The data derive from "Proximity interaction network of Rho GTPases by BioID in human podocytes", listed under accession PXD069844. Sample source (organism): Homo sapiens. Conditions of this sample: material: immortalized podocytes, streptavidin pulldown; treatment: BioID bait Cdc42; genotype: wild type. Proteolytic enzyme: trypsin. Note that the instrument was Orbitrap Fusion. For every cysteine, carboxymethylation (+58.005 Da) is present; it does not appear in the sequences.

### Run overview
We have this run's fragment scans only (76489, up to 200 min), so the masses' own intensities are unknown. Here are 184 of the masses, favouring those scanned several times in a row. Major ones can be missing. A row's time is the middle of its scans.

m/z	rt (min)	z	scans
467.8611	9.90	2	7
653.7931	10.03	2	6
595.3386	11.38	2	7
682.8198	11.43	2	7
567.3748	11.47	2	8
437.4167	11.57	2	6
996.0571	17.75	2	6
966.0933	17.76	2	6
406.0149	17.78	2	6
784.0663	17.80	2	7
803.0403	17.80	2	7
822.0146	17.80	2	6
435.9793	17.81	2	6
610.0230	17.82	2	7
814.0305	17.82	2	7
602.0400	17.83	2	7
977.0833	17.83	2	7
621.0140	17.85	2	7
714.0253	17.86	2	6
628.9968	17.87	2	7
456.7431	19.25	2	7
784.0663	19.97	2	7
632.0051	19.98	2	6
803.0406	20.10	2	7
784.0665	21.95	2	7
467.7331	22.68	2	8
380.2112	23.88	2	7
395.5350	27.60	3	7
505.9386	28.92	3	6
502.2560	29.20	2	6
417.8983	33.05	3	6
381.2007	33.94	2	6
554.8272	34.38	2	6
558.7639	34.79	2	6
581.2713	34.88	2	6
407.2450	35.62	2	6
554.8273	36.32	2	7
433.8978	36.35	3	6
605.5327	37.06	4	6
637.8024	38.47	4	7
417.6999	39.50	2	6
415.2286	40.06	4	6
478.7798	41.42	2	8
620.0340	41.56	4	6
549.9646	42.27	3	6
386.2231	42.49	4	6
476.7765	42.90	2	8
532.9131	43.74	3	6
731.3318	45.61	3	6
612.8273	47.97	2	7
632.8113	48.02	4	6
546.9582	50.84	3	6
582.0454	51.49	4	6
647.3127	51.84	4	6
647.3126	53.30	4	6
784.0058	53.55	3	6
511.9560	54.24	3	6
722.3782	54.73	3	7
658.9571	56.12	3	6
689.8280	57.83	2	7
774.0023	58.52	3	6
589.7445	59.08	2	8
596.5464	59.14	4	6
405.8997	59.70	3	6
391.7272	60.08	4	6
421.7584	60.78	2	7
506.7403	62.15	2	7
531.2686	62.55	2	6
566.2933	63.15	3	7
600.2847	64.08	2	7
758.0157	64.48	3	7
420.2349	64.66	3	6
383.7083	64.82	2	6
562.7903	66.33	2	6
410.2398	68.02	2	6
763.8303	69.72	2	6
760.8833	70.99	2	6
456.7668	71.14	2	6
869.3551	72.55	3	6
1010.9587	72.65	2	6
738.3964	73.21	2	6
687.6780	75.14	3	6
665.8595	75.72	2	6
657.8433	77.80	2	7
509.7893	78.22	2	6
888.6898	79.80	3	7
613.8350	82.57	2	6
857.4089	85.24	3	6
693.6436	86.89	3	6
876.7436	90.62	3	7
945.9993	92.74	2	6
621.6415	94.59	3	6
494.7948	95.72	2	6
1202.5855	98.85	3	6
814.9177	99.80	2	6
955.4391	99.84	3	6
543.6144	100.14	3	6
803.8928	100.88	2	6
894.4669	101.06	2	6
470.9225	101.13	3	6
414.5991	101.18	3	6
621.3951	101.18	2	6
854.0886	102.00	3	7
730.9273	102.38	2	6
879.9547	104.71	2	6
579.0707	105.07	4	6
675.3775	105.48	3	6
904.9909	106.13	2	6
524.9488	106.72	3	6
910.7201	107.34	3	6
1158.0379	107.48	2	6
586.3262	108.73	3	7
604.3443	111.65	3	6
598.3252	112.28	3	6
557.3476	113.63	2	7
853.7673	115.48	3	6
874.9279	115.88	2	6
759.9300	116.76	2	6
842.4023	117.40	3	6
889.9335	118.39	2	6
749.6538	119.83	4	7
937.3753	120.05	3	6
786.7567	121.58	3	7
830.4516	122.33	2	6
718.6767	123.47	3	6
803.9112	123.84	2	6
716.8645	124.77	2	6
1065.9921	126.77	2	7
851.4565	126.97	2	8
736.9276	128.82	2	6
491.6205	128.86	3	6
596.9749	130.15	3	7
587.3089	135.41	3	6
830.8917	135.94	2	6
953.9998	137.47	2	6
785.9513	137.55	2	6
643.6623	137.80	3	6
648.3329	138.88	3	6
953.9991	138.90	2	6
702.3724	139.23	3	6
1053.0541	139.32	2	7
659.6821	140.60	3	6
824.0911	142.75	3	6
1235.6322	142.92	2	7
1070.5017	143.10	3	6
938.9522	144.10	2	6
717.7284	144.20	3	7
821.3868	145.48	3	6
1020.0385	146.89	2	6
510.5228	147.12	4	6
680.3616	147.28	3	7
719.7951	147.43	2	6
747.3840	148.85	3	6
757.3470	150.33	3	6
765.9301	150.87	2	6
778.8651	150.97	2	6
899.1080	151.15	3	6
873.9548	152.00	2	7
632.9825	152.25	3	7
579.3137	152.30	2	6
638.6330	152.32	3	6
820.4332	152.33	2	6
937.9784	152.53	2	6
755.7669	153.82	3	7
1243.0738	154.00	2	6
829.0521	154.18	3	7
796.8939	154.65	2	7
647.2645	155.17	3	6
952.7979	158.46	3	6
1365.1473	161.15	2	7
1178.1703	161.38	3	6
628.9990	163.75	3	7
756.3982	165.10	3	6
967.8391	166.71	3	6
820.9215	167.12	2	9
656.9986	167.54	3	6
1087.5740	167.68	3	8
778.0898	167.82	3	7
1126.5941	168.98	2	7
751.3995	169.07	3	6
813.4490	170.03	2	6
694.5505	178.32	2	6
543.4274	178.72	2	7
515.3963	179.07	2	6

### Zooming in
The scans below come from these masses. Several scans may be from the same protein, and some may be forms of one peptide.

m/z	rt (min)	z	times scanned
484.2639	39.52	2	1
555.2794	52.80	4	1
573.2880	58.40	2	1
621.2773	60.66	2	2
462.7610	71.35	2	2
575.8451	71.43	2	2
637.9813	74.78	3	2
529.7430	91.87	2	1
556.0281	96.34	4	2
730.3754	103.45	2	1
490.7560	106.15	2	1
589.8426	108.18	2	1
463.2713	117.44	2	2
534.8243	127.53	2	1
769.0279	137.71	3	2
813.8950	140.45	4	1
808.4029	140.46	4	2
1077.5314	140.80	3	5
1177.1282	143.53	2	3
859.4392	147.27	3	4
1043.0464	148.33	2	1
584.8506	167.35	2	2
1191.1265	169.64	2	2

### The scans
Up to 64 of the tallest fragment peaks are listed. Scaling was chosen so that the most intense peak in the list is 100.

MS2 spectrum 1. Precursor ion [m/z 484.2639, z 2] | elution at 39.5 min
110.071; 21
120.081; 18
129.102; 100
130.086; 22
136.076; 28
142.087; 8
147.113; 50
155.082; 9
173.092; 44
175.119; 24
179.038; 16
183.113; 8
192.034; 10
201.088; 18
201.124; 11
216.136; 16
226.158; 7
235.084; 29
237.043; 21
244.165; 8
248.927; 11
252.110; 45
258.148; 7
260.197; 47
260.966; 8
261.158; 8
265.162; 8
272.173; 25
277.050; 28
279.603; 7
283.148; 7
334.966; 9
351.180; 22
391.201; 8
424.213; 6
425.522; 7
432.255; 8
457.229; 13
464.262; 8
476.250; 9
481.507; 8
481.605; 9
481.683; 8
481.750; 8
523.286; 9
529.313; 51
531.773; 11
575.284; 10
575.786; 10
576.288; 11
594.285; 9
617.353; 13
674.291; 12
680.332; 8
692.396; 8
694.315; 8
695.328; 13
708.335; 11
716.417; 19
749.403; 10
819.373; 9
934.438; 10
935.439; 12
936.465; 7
First choice: NHVIEDIK, 98%
Labelled peaks:
* 110.071 = imm H
* 129.102 = y1-H2O
* 130.086 = y1-NH3
* 147.113 = y1
* 235.084 = b2-NH3
* 252.110 = b2
* 260.197 = y2
* 351.180 = b3
* 457.229 = internal VIED
* 464.262 = b4
* 576.288 = b5-NH3
* 617.353 = y5
* 708.335 = b6
* 716.417 = y6

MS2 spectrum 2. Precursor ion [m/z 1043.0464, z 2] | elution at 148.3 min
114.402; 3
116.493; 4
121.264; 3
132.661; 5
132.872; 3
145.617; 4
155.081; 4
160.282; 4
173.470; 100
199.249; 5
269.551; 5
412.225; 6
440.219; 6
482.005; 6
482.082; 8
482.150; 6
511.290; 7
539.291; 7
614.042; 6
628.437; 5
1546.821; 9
First choice: GPDGLVPGDLILEYGSLDVR, 60%; anything else, 40%
Labelled peaks:
* 155.081 = b2
* 440.219 = b5
* 511.290 = a6
* 539.291 = b6
* 1546.821 = y14

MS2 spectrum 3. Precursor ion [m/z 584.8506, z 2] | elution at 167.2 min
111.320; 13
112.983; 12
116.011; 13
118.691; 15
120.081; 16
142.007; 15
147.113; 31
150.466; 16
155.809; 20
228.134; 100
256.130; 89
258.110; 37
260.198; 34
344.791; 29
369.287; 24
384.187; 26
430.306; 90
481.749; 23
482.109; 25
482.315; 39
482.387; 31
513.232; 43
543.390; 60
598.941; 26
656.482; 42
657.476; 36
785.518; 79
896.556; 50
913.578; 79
First choice: [+27.9949]-GGIQELIGLIK, 90%
Labelled peaks:
* 147.113 = y1
* 228.134 = a3
* 256.130 = b3
* 258.110 = internal QE
* 260.198 = y2
* 384.187 = b4
* 430.306 = y4
* 513.232 = b5
* 543.390 = y5
* 656.482 = y6
* 785.518 = y7
* 896.556 = y8-NH3
* 913.578 = y8

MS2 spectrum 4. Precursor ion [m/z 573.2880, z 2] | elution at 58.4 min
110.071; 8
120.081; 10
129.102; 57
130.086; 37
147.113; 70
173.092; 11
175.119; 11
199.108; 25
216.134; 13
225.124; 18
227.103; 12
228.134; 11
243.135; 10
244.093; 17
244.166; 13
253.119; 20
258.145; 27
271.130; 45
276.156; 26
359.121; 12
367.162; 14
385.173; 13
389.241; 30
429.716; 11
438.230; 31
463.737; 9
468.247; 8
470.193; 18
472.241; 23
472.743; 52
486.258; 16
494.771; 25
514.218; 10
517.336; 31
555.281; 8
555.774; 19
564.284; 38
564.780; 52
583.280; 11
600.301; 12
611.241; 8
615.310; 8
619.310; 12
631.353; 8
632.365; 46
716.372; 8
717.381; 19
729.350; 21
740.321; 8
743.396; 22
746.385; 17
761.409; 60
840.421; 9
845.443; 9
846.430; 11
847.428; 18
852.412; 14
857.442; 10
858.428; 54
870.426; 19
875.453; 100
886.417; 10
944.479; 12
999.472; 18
First choice: [+27.9949]-ELNEDKLEK, 85%; anything else, 15%
Labelled peaks:
* 129.102 = y1-H2O
* 130.086 = y1-NH3
* 147.113 = y1
* 228.134 = internal LN
* 243.135 = a2
* 244.093 = internal NE
* 253.119 = b2-H2O
* 258.145 = y2-H2O
* 271.130 = b2
* 276.156 = y2
* 359.121 = internal NED
* 367.162 = b3-H2O
* 385.173 = b3
* 389.241 = y3
* 429.716 = y7-NH3^2
* 438.230 = y7^2
* 486.258 = y8-NH3^2
* 494.771 = y8^2
* 514.218 = b4
* 517.336 = y4
* 564.284 = parent-H2O^2
* 564.780 = parent-NH3^2
* 611.241 = b5-H2O
* 632.365 = y5
* 740.321 = b6-NH3
* 743.396 = y6-H2O
* 761.409 = y6
* 852.412 = b7-H2O
* 857.442 = y7-H2O
* 858.428 = y7-NH3
* 870.426 = b7
* 875.453 = y7
* 999.472 = b8

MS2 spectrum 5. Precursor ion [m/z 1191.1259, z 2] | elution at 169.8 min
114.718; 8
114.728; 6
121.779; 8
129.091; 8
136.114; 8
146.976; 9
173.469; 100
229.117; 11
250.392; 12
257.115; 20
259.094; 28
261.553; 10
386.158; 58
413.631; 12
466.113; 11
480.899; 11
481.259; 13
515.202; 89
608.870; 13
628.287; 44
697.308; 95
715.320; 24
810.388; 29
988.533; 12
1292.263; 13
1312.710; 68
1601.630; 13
First choice: [+27.9949]-EVEEISLLQPQVEESVLNLGK, 40%; anything else, 60%
Labelled peaks:
* 229.117 = a2
* 257.115 = b2
* 259.094 = internal EE
* 386.158 = b3
* 515.202 = b4
* 628.287 = b5
* 697.308 = b6-H2O
* 715.320 = b6
* 810.388 = b7-H2O
* 988.533 = y9
* 1312.710 = y12

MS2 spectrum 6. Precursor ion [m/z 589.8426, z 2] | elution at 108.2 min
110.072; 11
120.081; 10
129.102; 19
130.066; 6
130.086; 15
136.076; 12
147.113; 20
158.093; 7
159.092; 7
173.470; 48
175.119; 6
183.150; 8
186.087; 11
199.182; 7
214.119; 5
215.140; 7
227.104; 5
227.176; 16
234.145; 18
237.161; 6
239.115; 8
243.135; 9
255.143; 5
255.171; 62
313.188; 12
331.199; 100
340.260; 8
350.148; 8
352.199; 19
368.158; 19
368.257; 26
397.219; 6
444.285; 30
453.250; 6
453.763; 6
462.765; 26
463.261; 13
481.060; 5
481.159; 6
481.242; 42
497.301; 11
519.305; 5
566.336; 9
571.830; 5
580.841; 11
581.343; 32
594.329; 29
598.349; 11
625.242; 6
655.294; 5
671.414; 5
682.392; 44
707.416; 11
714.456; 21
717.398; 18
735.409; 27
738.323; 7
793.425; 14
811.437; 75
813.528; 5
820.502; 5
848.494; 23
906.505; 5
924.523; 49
First choice: [+27.9949]-LLLETHLPSK, 90%
Labelled peaks:
* 110.072 = imm H
* 129.102 = y1-H2O
* 130.086 = y1-NH3
* 147.113 = y1
* 215.140 = internal LE-CO
* 227.176 = a2
* 234.145 = y2
* 237.161 = b2-H2O
* 239.115 = internal TH
* 243.135 = internal LE
* 255.171 = b2
* 313.188 = y3-H2O
* 331.199 = y3
* 340.260 = a3
* 350.148 = internal ETH-H2O
* 352.199 = internal THL
* 368.158 = internal ETH
* 368.257 = b3
* 397.219 = y7-H2O^2
* 444.285 = y4
* 453.763 = y8-H2O^2
* 462.765 = y8^2
* 481.242 = internal LETH
* 497.301 = b4
* 519.305 = y9^2
* 580.841 = parent-H2O^2
* 581.343 = y5
* 598.349 = b5
* 682.392 = y6
* 707.416 = a6
* 717.398 = b6-H2O
* 735.409 = b6
* 793.425 = y7-H2O
* 811.437 = y7
* 820.502 = a7
* 848.494 = b7
* 906.505 = y8-H2O
* 924.523 = y8

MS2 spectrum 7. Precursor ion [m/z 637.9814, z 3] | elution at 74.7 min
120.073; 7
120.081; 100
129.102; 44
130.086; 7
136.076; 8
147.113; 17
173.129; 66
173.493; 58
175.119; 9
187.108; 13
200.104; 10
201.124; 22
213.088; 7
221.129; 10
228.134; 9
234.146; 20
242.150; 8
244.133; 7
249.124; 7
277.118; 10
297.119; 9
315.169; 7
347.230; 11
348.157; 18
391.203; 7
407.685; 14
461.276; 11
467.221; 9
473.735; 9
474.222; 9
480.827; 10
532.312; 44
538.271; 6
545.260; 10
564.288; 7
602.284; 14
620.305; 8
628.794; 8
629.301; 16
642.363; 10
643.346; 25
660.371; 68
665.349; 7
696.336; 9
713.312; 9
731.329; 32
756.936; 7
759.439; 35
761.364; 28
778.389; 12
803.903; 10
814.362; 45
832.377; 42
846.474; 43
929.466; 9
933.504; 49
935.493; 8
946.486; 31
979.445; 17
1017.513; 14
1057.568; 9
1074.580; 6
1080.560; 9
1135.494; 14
First choice: KDTEAGETFSSVQANLSK, 99%
Labelled peaks:
* 120.081 = imm F
* 129.102 = y1-H2O
* 130.086 = y1-NH3
* 147.113 = y1
* 173.129 = internal LS-CO
* 187.108 = internal SV
* 200.104 = internal QA
* 201.124 = internal LS
* 221.129 = internal TF-CO
* 228.134 = internal VQ
* 234.146 = y2
* 244.133 = b2
* 249.124 = internal TF
* 315.169 = internal SVQ
* 347.230 = y3
* 407.685 = b8-H2O^2
* 461.276 = y4
* 474.222 = b4
* 532.312 = y5
* 545.260 = b5
* 602.284 = b6
* 642.363 = y6-H2O
* 643.346 = y6-NH3
* 660.371 = y6
* 713.312 = b7-H2O
* 731.329 = b7
* 759.439 = y7
* 814.362 = b8-H2O
* 832.377 = b8
* 846.474 = y8
* 933.504 = y9
* 979.445 = b9
* 1080.560 = y10
* 1135.494 = b11-H2O

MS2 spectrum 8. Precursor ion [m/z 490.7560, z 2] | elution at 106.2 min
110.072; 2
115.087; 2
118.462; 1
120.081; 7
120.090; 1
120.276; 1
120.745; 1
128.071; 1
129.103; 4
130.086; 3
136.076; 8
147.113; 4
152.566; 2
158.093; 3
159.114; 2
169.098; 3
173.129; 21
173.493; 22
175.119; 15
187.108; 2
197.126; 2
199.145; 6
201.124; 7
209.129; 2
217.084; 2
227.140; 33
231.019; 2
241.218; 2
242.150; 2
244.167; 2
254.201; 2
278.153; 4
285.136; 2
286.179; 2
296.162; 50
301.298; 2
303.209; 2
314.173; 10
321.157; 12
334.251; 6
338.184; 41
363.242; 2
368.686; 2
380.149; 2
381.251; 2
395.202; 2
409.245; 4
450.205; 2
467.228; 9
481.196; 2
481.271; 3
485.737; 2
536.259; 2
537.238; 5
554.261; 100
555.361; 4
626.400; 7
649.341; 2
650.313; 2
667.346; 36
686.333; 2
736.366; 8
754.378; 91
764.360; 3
First choice: [+27.9949]-VVSLSEYR, 90%
Labelled peaks:
* 128.071 = b1
* 136.076 = imm Y
* 158.093 = y1-NH3
* 159.114 = internal VS-CO
* 169.098 = internal VS-H2O
* 173.129 = internal SL-CO
* 175.119 = y1
* 187.108 = internal VS
* 199.145 = a2
* 201.124 = internal SL
* 209.129 = b2-H2O
* 217.084 = internal SE
* 227.140 = b2
* 286.179 = a3
* 296.162 = b3-H2O
* 314.173 = b3
* 321.157 = y2-NH3
* 338.184 = y2
* 368.686 = y6-H2O^2
* 380.149 = internal SEY
* 409.245 = b4-H2O
* 450.205 = y3-NH3
* 467.228 = y3
* 537.238 = y4-NH3
* 554.261 = y4
* 650.313 = y5-NH3
* 667.346 = y5
* 736.366 = y6-H2O
* 754.378 = y6

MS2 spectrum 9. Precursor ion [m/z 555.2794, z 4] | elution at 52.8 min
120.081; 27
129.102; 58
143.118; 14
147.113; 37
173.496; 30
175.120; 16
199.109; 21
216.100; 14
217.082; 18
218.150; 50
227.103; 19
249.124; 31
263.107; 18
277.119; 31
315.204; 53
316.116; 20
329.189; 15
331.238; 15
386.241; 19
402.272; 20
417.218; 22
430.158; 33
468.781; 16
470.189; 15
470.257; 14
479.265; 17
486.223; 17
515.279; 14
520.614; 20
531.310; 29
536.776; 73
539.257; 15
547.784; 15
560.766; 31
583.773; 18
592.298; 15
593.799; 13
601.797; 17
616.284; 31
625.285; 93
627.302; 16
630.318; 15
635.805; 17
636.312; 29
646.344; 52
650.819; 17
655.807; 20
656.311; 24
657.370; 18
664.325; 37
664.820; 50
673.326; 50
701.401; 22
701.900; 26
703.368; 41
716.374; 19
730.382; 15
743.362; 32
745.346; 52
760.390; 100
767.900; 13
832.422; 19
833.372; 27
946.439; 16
First choice: RKELSQNTDESGLNDEAIAK, 99%
Labelled peaks:
* 129.102 = y1-H2O
* 147.113 = y1
* 218.150 = y2
* 316.116 = internal DEA
* 331.238 = y3
* 402.272 = y4
* 430.158 = internal NDEA
* 470.257 = b8-H2O^2
* 479.265 = b8^2
* 531.310 = y5
* 536.776 = b9^2
* 592.298 = b10-H2O^2
* 635.805 = b11-H2O^2
* 636.312 = b11-NH3^2
* 646.344 = y6
* 664.325 = b12-H2O^2
* 664.820 = b12-NH3^2
* 673.326 = b12^2
* 743.362 = y7-NH3
* 760.390 = y7

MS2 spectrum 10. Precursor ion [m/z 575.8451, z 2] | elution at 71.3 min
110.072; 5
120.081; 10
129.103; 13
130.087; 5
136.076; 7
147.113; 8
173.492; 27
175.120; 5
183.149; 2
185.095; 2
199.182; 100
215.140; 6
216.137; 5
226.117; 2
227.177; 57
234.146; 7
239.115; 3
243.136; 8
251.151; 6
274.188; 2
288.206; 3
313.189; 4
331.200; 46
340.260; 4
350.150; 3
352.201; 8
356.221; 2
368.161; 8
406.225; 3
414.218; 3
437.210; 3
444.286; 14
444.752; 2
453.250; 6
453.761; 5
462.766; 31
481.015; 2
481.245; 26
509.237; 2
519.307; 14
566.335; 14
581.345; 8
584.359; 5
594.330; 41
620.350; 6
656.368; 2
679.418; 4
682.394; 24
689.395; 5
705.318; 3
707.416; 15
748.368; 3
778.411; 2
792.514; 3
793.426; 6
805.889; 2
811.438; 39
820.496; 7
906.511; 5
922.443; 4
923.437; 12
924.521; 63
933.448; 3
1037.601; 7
Relative to scan 6, this peptide measures about 27.99 Da lighter. The peaks in common include scan 6's y3, y4, y5, y6, y7, y8, y8^2 and y9^2. Shifted by that mass: scan 6's b2 to 227.177, b3 to 340.260, b6 to 707.416, b7 to 820.496.
First choice: LLLETHLPSK, 99%
Labelled peaks:
* 110.072 = imm H
* 129.103 = y1-H2O
* 130.087 = y1-NH3
* 147.113 = y1
* 185.095 = internal PS
* 199.182 = a2
* 215.140 = internal LE-CO
* 216.137 = y2-H2O
* 227.177 = b2
* 234.146 = y2
* 239.115 = internal TH
* 243.136 = internal LE
* 251.151 = internal HL
* 313.189 = y3-H2O
* 331.200 = y3
* 340.260 = b3
* 350.150 = internal ETH-H2O
* 352.201 = internal THL
* 356.221 = internal LLE
* 368.161 = internal ETH
* 406.225 = y7^2
* 444.286 = y4
* 453.761 = y8-H2O^2
* 462.766 = y8^2
* 481.245 = internal LETH
* 519.307 = y9^2
* 581.345 = y5
* 679.418 = a6
* 682.394 = y6
* 689.395 = b6-H2O
* 707.416 = b6
* 793.426 = y7-H2O
* 811.438 = y7
* 820.496 = b7
* 906.511 = y8-H2O
* 924.521 = y8
* 1037.601 = y9

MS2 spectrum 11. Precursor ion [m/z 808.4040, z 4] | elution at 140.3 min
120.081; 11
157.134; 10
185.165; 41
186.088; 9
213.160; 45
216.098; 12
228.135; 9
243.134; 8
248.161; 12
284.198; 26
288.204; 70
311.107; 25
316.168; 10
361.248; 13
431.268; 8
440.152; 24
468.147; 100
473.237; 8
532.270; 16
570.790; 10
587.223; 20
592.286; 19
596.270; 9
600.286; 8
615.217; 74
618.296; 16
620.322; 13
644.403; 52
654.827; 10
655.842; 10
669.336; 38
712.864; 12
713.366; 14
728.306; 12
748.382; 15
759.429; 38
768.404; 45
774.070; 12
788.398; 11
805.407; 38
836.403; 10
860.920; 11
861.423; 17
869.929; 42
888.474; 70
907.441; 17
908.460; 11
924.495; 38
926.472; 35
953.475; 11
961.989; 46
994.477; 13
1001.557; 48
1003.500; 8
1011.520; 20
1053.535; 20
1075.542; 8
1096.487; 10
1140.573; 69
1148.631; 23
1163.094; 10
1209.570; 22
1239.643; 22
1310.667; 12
First choice: LVAFCPFASSQVALENANAVSEGVVHEDLR, 99%
Labelled peaks:
* 120.081 = imm F
* 185.165 = a2
* 186.088 = internal NA
* 213.160 = b2
* 216.098 = internal SQ
* 228.135 = internal QV
* 243.134 = internal LE
* 284.198 = b3
* 288.204 = y2
* 316.168 = internal PFA
* 431.268 = b4
* 532.270 = y4
* 570.790 = y10^2
* 592.286 = b5
* 620.322 = y11^2
* 655.842 = y12^2
* 669.336 = y5
* 712.864 = y13^2
* 713.366 = y13^2 isotope
* 748.382 = y14^2
* 768.404 = y6
* 805.407 = y15^2
* 836.403 = b7
* 860.920 = y16-H2O^2
* 861.423 = y16-NH3^2
* 869.929 = y16^2
* 907.441 = b8
* 924.495 = y8
* 926.472 = y17^2
* 953.475 = y18-NH3^2
* 961.989 = y18^2
* 994.477 = b9
* 1011.520 = y19^2
* 1053.535 = y9
* 1075.542 = y20^2
* 1140.573 = y10
* 1209.570 = b11
* 1239.643 = y11
* 1310.667 = y12

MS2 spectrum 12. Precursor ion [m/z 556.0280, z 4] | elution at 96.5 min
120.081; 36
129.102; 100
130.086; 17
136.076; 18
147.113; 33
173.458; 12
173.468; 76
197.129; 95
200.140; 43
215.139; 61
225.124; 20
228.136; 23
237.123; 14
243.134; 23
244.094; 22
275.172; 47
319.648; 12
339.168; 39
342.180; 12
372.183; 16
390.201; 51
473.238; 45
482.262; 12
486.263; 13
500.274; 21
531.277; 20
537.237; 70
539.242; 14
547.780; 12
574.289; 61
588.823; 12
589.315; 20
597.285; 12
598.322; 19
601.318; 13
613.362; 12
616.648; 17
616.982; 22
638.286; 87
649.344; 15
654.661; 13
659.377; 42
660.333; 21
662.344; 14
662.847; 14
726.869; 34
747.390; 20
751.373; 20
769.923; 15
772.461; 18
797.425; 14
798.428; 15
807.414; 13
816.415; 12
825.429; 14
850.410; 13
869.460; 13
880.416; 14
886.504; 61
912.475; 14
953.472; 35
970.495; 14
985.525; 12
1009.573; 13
First choice: ELNEDKLEKLEELTM[+15.9949]DGAK, 90%
Labelled peaks:
* 129.102 = y1-H2O
* 130.086 = y1-NH3
* 147.113 = y1
* 200.140 = y2-H2O
* 215.139 = a2
* 225.124 = b2-H2O
* 243.134 = b2
* 244.094 = internal DGA
* 275.172 = y3
* 319.648 = y6^2
* 339.168 = b3-H2O
* 372.183 = y4-H2O
* 390.201 = y4
* 473.238 = y5-CH4SO
* 486.263 = internal EDKL
* 500.274 = internal EKLE
* 537.237 = y5
* 574.289 = y6-CH4SO
* 598.322 = b10-NH3^2
* 638.286 = y6
* 660.333 = y17^3
* 662.344 = b11-H2O^2
* 662.847 = b11-NH3^2
* 726.869 = b12-H2O^2
* 751.373 = y7
* 816.415 = y8-CH4SO
* 880.416 = y8
* 953.472 = b8-H2O

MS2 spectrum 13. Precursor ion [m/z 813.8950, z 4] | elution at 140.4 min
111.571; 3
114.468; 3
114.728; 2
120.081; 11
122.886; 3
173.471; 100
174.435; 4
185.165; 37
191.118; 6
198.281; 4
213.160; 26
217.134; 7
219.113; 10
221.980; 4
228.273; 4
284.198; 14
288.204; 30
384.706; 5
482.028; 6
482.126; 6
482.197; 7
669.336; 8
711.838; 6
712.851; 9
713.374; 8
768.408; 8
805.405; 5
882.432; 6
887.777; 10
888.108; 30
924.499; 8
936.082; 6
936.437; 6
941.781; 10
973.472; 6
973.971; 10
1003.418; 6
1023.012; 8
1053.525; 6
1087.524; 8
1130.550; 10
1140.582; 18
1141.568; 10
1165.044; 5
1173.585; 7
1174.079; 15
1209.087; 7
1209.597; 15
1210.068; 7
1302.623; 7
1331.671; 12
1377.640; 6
First choice: LVAFCPFASSQVALENANAVSEGVVHEDLR with a sodium ion in place of a proton (+21.982 Da); the site is not settled, 40%; anything else, 60%
Labelled peaks:
* 120.081 = imm F
* 185.165 = a2
* 213.160 = b2
* 284.198 = b3
* 288.204 = y2
* 384.706 = y6^2
* 669.336 = y5
* 712.851 = y13^2
* 768.408 = y6
* 805.405 = y15^2
* 887.777 = y25^3
* 888.108 = y25^3 isotope
* 924.499 = y8
* 1053.525 = y9
* 1140.582 = y10
* 1165.044 = y22-NH3^2
* 1173.585 = y22^2
* 1174.079 = y22^2 isotope
* 1209.087 = y23^2
* 1209.597 = y23^2 isotope

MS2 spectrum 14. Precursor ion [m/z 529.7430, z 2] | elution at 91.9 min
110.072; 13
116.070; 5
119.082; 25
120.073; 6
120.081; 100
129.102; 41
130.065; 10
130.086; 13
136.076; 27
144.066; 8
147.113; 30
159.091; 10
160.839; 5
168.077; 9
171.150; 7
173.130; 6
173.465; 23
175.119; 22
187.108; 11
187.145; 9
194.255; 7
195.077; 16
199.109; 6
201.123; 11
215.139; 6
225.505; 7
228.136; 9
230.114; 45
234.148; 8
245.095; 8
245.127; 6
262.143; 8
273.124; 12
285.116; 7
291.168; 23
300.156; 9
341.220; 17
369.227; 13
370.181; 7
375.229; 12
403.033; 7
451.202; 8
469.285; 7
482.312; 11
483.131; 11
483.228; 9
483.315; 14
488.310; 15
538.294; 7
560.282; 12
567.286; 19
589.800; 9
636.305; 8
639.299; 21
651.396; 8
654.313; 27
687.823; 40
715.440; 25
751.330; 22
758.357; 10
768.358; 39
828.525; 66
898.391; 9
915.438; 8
First choice: [+42.0106]-TFNSFEGSK, 99%
Labelled peaks:
* 116.070 = a1
* 120.081 = imm F
* 129.102 = y1-H2O
* 130.086 = y1-NH3
* 144.066 = b1
* 147.113 = y1
* 234.148 = y2
* 273.124 = b2-H2O
* 291.168 = y3
* 567.286 = y5
* 636.305 = y6-H2O
* 654.313 = y6
* 751.330 = y7-NH3
* 768.358 = y7
* 898.391 = y8-NH3
* 915.438 = y8

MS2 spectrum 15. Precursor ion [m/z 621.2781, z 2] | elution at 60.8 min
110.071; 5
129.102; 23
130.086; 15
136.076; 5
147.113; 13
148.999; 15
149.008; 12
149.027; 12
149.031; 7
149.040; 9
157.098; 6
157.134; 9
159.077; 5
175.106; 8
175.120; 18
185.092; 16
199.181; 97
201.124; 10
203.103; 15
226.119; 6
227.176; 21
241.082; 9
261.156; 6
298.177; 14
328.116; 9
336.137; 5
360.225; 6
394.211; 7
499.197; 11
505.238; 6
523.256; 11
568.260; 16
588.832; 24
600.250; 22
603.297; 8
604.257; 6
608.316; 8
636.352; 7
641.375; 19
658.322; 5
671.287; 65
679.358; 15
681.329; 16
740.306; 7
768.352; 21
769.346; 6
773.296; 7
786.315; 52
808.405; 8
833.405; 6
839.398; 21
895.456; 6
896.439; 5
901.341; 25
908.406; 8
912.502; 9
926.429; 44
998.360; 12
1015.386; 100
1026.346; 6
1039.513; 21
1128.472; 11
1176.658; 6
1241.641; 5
First choice: IINDN[+0.9840]ATYCR, 99%
Labelled peaks:
* 136.076 = imm Y
* 175.120 = y1
* 199.181 = a2
* 227.176 = b2
* 336.137 = y2
* 499.197 = y3
* 600.250 = y4
* 671.287 = y5
* 786.315 = y6
* 901.341 = y7
* 998.360 = y8-NH3
* 1015.386 = y8
* 1128.472 = y9

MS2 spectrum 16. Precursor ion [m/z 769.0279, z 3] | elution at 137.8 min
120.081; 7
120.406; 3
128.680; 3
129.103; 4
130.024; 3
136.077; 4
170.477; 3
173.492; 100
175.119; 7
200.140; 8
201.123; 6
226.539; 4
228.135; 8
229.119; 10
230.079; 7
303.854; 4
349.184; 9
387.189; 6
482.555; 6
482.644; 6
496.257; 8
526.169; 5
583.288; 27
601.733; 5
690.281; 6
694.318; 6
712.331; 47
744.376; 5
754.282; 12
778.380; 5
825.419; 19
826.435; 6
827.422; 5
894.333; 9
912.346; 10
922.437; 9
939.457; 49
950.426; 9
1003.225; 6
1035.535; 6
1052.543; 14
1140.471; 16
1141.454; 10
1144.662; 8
First choice: SSM[+15.9949]GM[+15.9949]DISAIDLINIESFSSR, 99%
Labelled peaks:
* 120.081 = imm F
* 175.119 = y1
* 200.140 = internal IN-CO
* 201.123 = internal IS
* 228.135 = internal IN
* 229.119 = internal DI
* 349.184 = y3
* 387.189 = internal DISA
* 496.257 = y4
* 526.169 = b5
* 583.288 = y5
* 690.281 = b7-CH4SO
* 694.318 = y6-H2O
* 712.331 = y6
* 754.282 = b7
* 825.419 = y7
* 894.333 = b9-H2O
* 912.346 = b9
* 922.437 = y8-NH3
* 939.457 = y8
* 1035.535 = y9-NH3
* 1052.543 = y9
* 1140.471 = b11

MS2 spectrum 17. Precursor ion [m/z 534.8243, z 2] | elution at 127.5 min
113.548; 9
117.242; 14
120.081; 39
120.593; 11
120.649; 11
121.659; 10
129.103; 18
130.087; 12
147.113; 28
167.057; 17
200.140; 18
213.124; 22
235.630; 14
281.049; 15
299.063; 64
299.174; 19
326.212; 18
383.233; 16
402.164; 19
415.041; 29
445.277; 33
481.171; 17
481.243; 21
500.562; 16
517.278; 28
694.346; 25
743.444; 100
First choice: [+27.9949]-LALGQINIAK, 90%
Labelled peaks:
* 129.103 = y1-H2O
* 130.087 = y1-NH3
* 147.113 = y1
* 200.140 = y2-H2O
* 213.124 = b2
* 299.174 = internal LGQ
* 326.212 = b3
* 383.233 = b4
* 445.277 = y4
* 743.444 = y7

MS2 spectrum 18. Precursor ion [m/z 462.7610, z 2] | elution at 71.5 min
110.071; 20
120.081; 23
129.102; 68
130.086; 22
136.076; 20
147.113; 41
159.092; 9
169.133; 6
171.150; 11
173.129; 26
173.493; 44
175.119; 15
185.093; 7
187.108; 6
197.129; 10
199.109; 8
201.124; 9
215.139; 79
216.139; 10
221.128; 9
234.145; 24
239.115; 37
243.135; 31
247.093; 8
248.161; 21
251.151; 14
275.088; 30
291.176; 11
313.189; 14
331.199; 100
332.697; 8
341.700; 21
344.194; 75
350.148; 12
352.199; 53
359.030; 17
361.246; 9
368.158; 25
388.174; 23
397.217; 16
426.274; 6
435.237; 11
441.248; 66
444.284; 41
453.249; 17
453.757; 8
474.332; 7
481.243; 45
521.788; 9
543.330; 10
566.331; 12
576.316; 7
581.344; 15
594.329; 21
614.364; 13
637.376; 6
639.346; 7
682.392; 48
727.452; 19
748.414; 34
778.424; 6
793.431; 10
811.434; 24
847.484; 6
Against scan 10, the neutral mass is about 226.17 Da lighter. Recurring here: scan 10's y1, y2, y3, y4, y5, y6 and y7. Shifted by that mass: that scan's b6 to 481.243 (b4 here), b7 to 594.329 (b5 here).
First choice: LETHLPSK, 99%
Labelled peaks:
* 110.071 = imm H
* 129.102 = y1-H2O
* 130.086 = y1-NH3
* 147.113 = y1
* 185.093 = internal PS
* 215.139 = a2
* 234.145 = y2
* 239.115 = internal TH
* 243.135 = b2
* 251.151 = internal HL
* 291.176 = y5^2
* 313.189 = y3-H2O
* 331.199 = y3
* 332.697 = y6-H2O^2
* 341.700 = y6^2
* 350.148 = internal ETH-H2O
* 352.199 = internal THL
* 368.158 = internal ETH
* 397.217 = y7-H2O^2
* 426.274 = y4-H2O
* 435.237 = internal HLPS
* 444.284 = y4
* 453.249 = a4
* 453.757 = parent-H2O^2
* 481.243 = b4
* 566.331 = a5
* 576.316 = b5-H2O
* 581.344 = y5
* 594.329 = b5
* 682.392 = y6
* 793.431 = y7-H2O
* 811.434 = y7

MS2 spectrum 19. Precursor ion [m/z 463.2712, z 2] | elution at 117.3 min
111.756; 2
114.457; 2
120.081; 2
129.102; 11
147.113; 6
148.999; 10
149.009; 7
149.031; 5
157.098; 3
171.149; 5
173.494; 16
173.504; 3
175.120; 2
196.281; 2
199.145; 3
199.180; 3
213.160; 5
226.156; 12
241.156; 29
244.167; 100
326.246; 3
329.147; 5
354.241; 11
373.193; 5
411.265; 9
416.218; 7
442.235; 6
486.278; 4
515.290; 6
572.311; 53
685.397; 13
First choice: [+27.9949]-VLLGVGDPK, 90%
Labelled peaks:
* 129.102 = y1-H2O
* 147.113 = y1
* 157.098 = internal GV
* 213.160 = a2
* 226.156 = y2-H2O
* 241.156 = b2
* 244.167 = y2
* 326.246 = a3
* 329.147 = internal GVGD
* 354.241 = b3
* 411.265 = b4
* 416.218 = y4
* 515.290 = y5
* 572.311 = y6
* 685.397 = y7

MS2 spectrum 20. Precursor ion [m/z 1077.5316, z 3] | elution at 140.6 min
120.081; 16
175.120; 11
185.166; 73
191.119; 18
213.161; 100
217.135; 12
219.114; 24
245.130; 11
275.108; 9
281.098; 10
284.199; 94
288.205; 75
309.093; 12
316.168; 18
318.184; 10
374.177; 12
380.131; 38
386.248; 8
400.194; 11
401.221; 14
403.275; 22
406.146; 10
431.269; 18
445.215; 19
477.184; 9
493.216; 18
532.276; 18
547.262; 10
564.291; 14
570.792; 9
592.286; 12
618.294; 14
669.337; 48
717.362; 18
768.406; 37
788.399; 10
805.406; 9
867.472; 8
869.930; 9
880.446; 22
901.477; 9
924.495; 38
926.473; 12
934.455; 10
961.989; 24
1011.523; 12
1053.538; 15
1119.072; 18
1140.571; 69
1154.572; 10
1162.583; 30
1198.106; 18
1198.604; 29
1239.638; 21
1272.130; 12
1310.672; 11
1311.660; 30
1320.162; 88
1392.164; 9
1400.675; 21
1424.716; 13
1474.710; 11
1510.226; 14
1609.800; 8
Same neutral mass as scan 11, in a different charge state and at about the same time. Recurring here: that scan's y10^2, y11, y12, y15^2, y16^2, y17^2, y18^2 and y19^2.
First choice: LVAFCPFASSQVALENANAVSEGVVHEDLR, 99%
Labelled peaks:
* 120.081 = imm F
* 175.120 = y1
* 185.166 = a2
* 191.119 = internal AF-CO
* 213.161 = b2
* 217.135 = internal PF-CO
* 219.114 = internal AF
* 245.130 = internal PF
* 281.098 = internal FC-CO
* 284.199 = b3
* 288.205 = y2
* 309.093 = internal FC
* 316.168 = internal PFA
* 318.184 = internal VAF
* 380.131 = internal AFC
* 403.275 = a4
* 406.146 = internal FCP
* 431.269 = b4
* 477.184 = internal AFCP
* 532.276 = y4
* 564.291 = a5
* 570.792 = y10^2
* 592.286 = b5
* 618.294 = internal PFASSQ
* 669.337 = y5
* 768.406 = y6
* 805.406 = y15^2
* 867.472 = y7
* 869.930 = y16^2
* 924.495 = y8
* 926.473 = y17^2
* 961.989 = y18^2
* 1011.523 = y19^2
* 1053.538 = y9
* 1119.072 = y21^2
* 1140.571 = y10
* 1162.583 = y22^2
* 1198.106 = y23^2
* 1198.604 = y23^2 isotope
* 1239.638 = y11
* 1310.672 = y12
* 1311.660 = y25-NH3^2
* 1320.162 = y25^2
* 1392.164 = y26-NH3^2
* 1400.675 = y26^2
* 1424.716 = y13
* 1609.800 = y15

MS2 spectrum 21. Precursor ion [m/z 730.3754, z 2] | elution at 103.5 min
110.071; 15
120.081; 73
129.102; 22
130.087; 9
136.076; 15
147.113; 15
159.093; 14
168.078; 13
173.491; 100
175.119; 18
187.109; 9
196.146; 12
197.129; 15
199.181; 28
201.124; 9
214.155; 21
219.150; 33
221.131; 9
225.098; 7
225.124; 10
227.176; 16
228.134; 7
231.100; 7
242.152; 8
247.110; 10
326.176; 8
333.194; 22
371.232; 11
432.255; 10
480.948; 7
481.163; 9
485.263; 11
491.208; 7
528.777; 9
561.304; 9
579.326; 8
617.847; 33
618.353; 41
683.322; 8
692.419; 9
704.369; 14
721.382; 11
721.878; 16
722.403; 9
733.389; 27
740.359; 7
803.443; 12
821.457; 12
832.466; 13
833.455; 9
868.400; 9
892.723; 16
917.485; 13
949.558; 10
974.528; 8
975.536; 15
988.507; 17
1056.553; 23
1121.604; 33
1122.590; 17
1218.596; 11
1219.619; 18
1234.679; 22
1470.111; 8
First choice: QLTEANVEEIWK, 99%
Labelled peaks:
* 129.102 = y1-H2O
* 130.087 = y1-NH3
* 147.113 = y1
* 159.093 = imm W
* 214.155 = a2
* 225.124 = b2-NH3
* 242.152 = b2
* 326.176 = b3-NH3
* 333.194 = y2
* 704.369 = y5
* 721.382 = parent-H2O^2
* 721.878 = parent-NH3^2
* 803.443 = y6
* 868.400 = b8-NH3
* 917.485 = y7
* 988.507 = y8
* 1218.596 = y10
Likely interfering peptide: LIIGDKEIFGISR (2+), giving y1 175.119, b2 227.176, y5 579.326, y6 692.419, y7 821.457, y8 949.558, y10 1121.604, y11 1234.679

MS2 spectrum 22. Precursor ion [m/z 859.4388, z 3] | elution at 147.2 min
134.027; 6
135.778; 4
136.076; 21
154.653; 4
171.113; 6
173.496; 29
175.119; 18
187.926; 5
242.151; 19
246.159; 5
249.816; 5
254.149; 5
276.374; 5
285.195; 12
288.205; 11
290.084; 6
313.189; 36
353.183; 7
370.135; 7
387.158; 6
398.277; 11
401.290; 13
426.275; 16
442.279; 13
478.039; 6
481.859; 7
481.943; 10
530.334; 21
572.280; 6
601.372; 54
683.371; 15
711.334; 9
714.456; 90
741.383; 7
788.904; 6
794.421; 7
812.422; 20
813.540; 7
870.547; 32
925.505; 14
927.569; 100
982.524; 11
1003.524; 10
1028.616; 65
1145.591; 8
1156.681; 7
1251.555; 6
First choice: IGAAIQEELGYNCQTGGVIAEILR, 99%
Labelled peaks:
* 136.076 = imm Y
* 171.113 = b2
* 175.119 = y1
* 242.151 = b3
* 285.195 = a4
* 288.205 = y2
* 290.084 = internal CQ
* 313.189 = b4
* 398.277 = a5
* 401.290 = y3
* 426.275 = b5
* 530.334 = y4
* 601.372 = y5
* 683.371 = b7
* 714.456 = y6
* 788.904 = y14-H2O^2
* 812.422 = b8
* 870.547 = y8
* 925.505 = b9
* 927.569 = y9
* 982.524 = b10
* 1028.616 = y10
* 1145.591 = b11
* 1156.681 = y11

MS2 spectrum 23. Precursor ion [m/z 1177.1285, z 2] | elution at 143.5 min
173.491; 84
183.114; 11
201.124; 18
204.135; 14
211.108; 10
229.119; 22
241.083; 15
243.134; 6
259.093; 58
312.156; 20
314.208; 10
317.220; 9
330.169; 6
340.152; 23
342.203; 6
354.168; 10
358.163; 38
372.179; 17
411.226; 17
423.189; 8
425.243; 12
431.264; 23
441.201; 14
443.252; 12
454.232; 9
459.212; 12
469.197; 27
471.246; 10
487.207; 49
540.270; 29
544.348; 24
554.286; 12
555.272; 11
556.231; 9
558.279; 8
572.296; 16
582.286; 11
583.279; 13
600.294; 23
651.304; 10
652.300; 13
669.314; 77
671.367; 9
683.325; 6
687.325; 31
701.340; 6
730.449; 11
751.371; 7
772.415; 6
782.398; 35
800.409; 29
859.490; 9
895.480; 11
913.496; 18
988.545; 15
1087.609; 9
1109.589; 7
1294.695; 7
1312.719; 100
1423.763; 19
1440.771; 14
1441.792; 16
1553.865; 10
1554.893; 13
First choice: EVEEISLLQPQVEESVLNLGK, 99%
Labelled peaks:
* 201.124 = a2
* 204.135 = y2
* 211.108 = b2-H2O
* 229.119 = b2
* 241.083 = internal EE-H2O
* 243.134 = internal EI
* 259.093 = internal EE
* 314.208 = internal ISL
* 317.220 = y3
* 330.169 = a3
* 340.152 = b3-H2O
* 354.168 = internal EEI-H2O
* 358.163 = b3
* 372.179 = internal EEI
* 431.264 = y4
* 443.252 = internal EISL
* 454.232 = internal PQVE
* 459.212 = a4
* 469.197 = b4-H2O
* 471.246 = internal VEEI
* 487.207 = b4
* 544.348 = y5
* 572.296 = a5
* 582.286 = b5-H2O
* 583.279 = internal PQVEE
* 600.294 = b5
* 669.314 = b6-H2O
* 687.325 = b6
* 730.449 = y7
* 772.415 = a7
* 782.398 = b7-H2O
* 800.409 = b7
* 859.490 = y8
* 895.480 = b8-H2O
* 913.496 = b8
* 988.545 = y9
* 1087.609 = y10
* 1294.695 = y12-H2O
* 1312.719 = y12
* 1423.763 = y13-NH3
* 1440.771 = y13
* 1553.865 = y14

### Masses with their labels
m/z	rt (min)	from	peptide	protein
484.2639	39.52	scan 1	NHVIEDIK	DEPDC1B (or a close relative)
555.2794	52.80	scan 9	RKELSQNTDESGLNDEAIAK	RFC1
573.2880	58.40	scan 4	[+27.9949]-ELNEDKLEK	NOP56
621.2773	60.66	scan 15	IINDN[+0.9840]ATYCR	NOP56
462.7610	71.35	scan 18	LETHLPSK	NOP56
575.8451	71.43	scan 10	LLLETHLPSK	NOP56
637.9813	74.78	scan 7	KDTEAGETFSSVQANLSK	RFC1
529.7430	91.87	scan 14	[+42.0106]-TFNSFEGSK	XIAP
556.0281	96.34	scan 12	ELNEDKLEKLEELTM[+15.9949]DGAK	NOP56
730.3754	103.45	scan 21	QLTEANVEEIWK	DEPDC1B
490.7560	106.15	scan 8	[+27.9949]-VVSLSEYR	NOP56
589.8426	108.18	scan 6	[+27.9949]-LLLETHLPSK	NOP56
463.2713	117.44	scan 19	[+27.9949]-VLLGVGDPK	NOP56
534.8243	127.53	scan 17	[+27.9949]-LALGQINIAK	GTPBP4
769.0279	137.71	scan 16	SSM[+15.9949]GM[+15.9949]DISAIDLINIESFSSR	NOP56
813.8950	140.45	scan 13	LVAFCPFASSQVALENANAVSEGVVHEDLR plus a sodium ion in place of a proton (+21.982 Da), site not determined (only a guess)	NOP56, if the peptide is right
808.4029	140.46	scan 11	LVAFCPFASSQVALENANAVSEGVVHEDLR	NOP56
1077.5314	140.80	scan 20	LVAFCPFASSQVALENANAVSEGVVHEDLR	NOP56
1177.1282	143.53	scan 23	EVEEISLLQPQVEESVLNLGK	NOP56
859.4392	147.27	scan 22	IGAAIQEELGYNCQTGGVIAEILR	NOP56
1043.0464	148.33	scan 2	GPDGLVPGDLILEYGSLDVR (uncertain)	DLG5, if the peptide is right
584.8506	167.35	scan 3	[+27.9949]-GGIQELIGLIK	RFC1
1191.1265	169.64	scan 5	[+27.9949]-EVEEISLLQPQVEESVLNLGK (only a guess)	NOP56, if the peptide is right

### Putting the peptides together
- Scans 1 and 21: 2 peptides of DEP domain-containing protein 1B (DEPDC1B, Q8WUY9). These scans cover residues 82-89 and 176-187 of its 529 residues. 1 of the peptides could also come from a close relative.
- Scans 3, 7 and 9: 3 peptides of Replication factor C subunit 1 (RFC1, P35251). These scans cover residues 186-205, 243-260 and 732-742 of its 1148 residues.
- Scans 4, 6, 8, 10, 11, 12, 15, 16, 18, 19, 20, 22 and 23: 11 peptides of Nucleolar protein 56 (NOP56, O00567). These scans cover residues 21-41, 48-87, 91-123, 203-212, 222-240 and 250-278 of its 594 residues. Scans 5 and 13 may belong here too.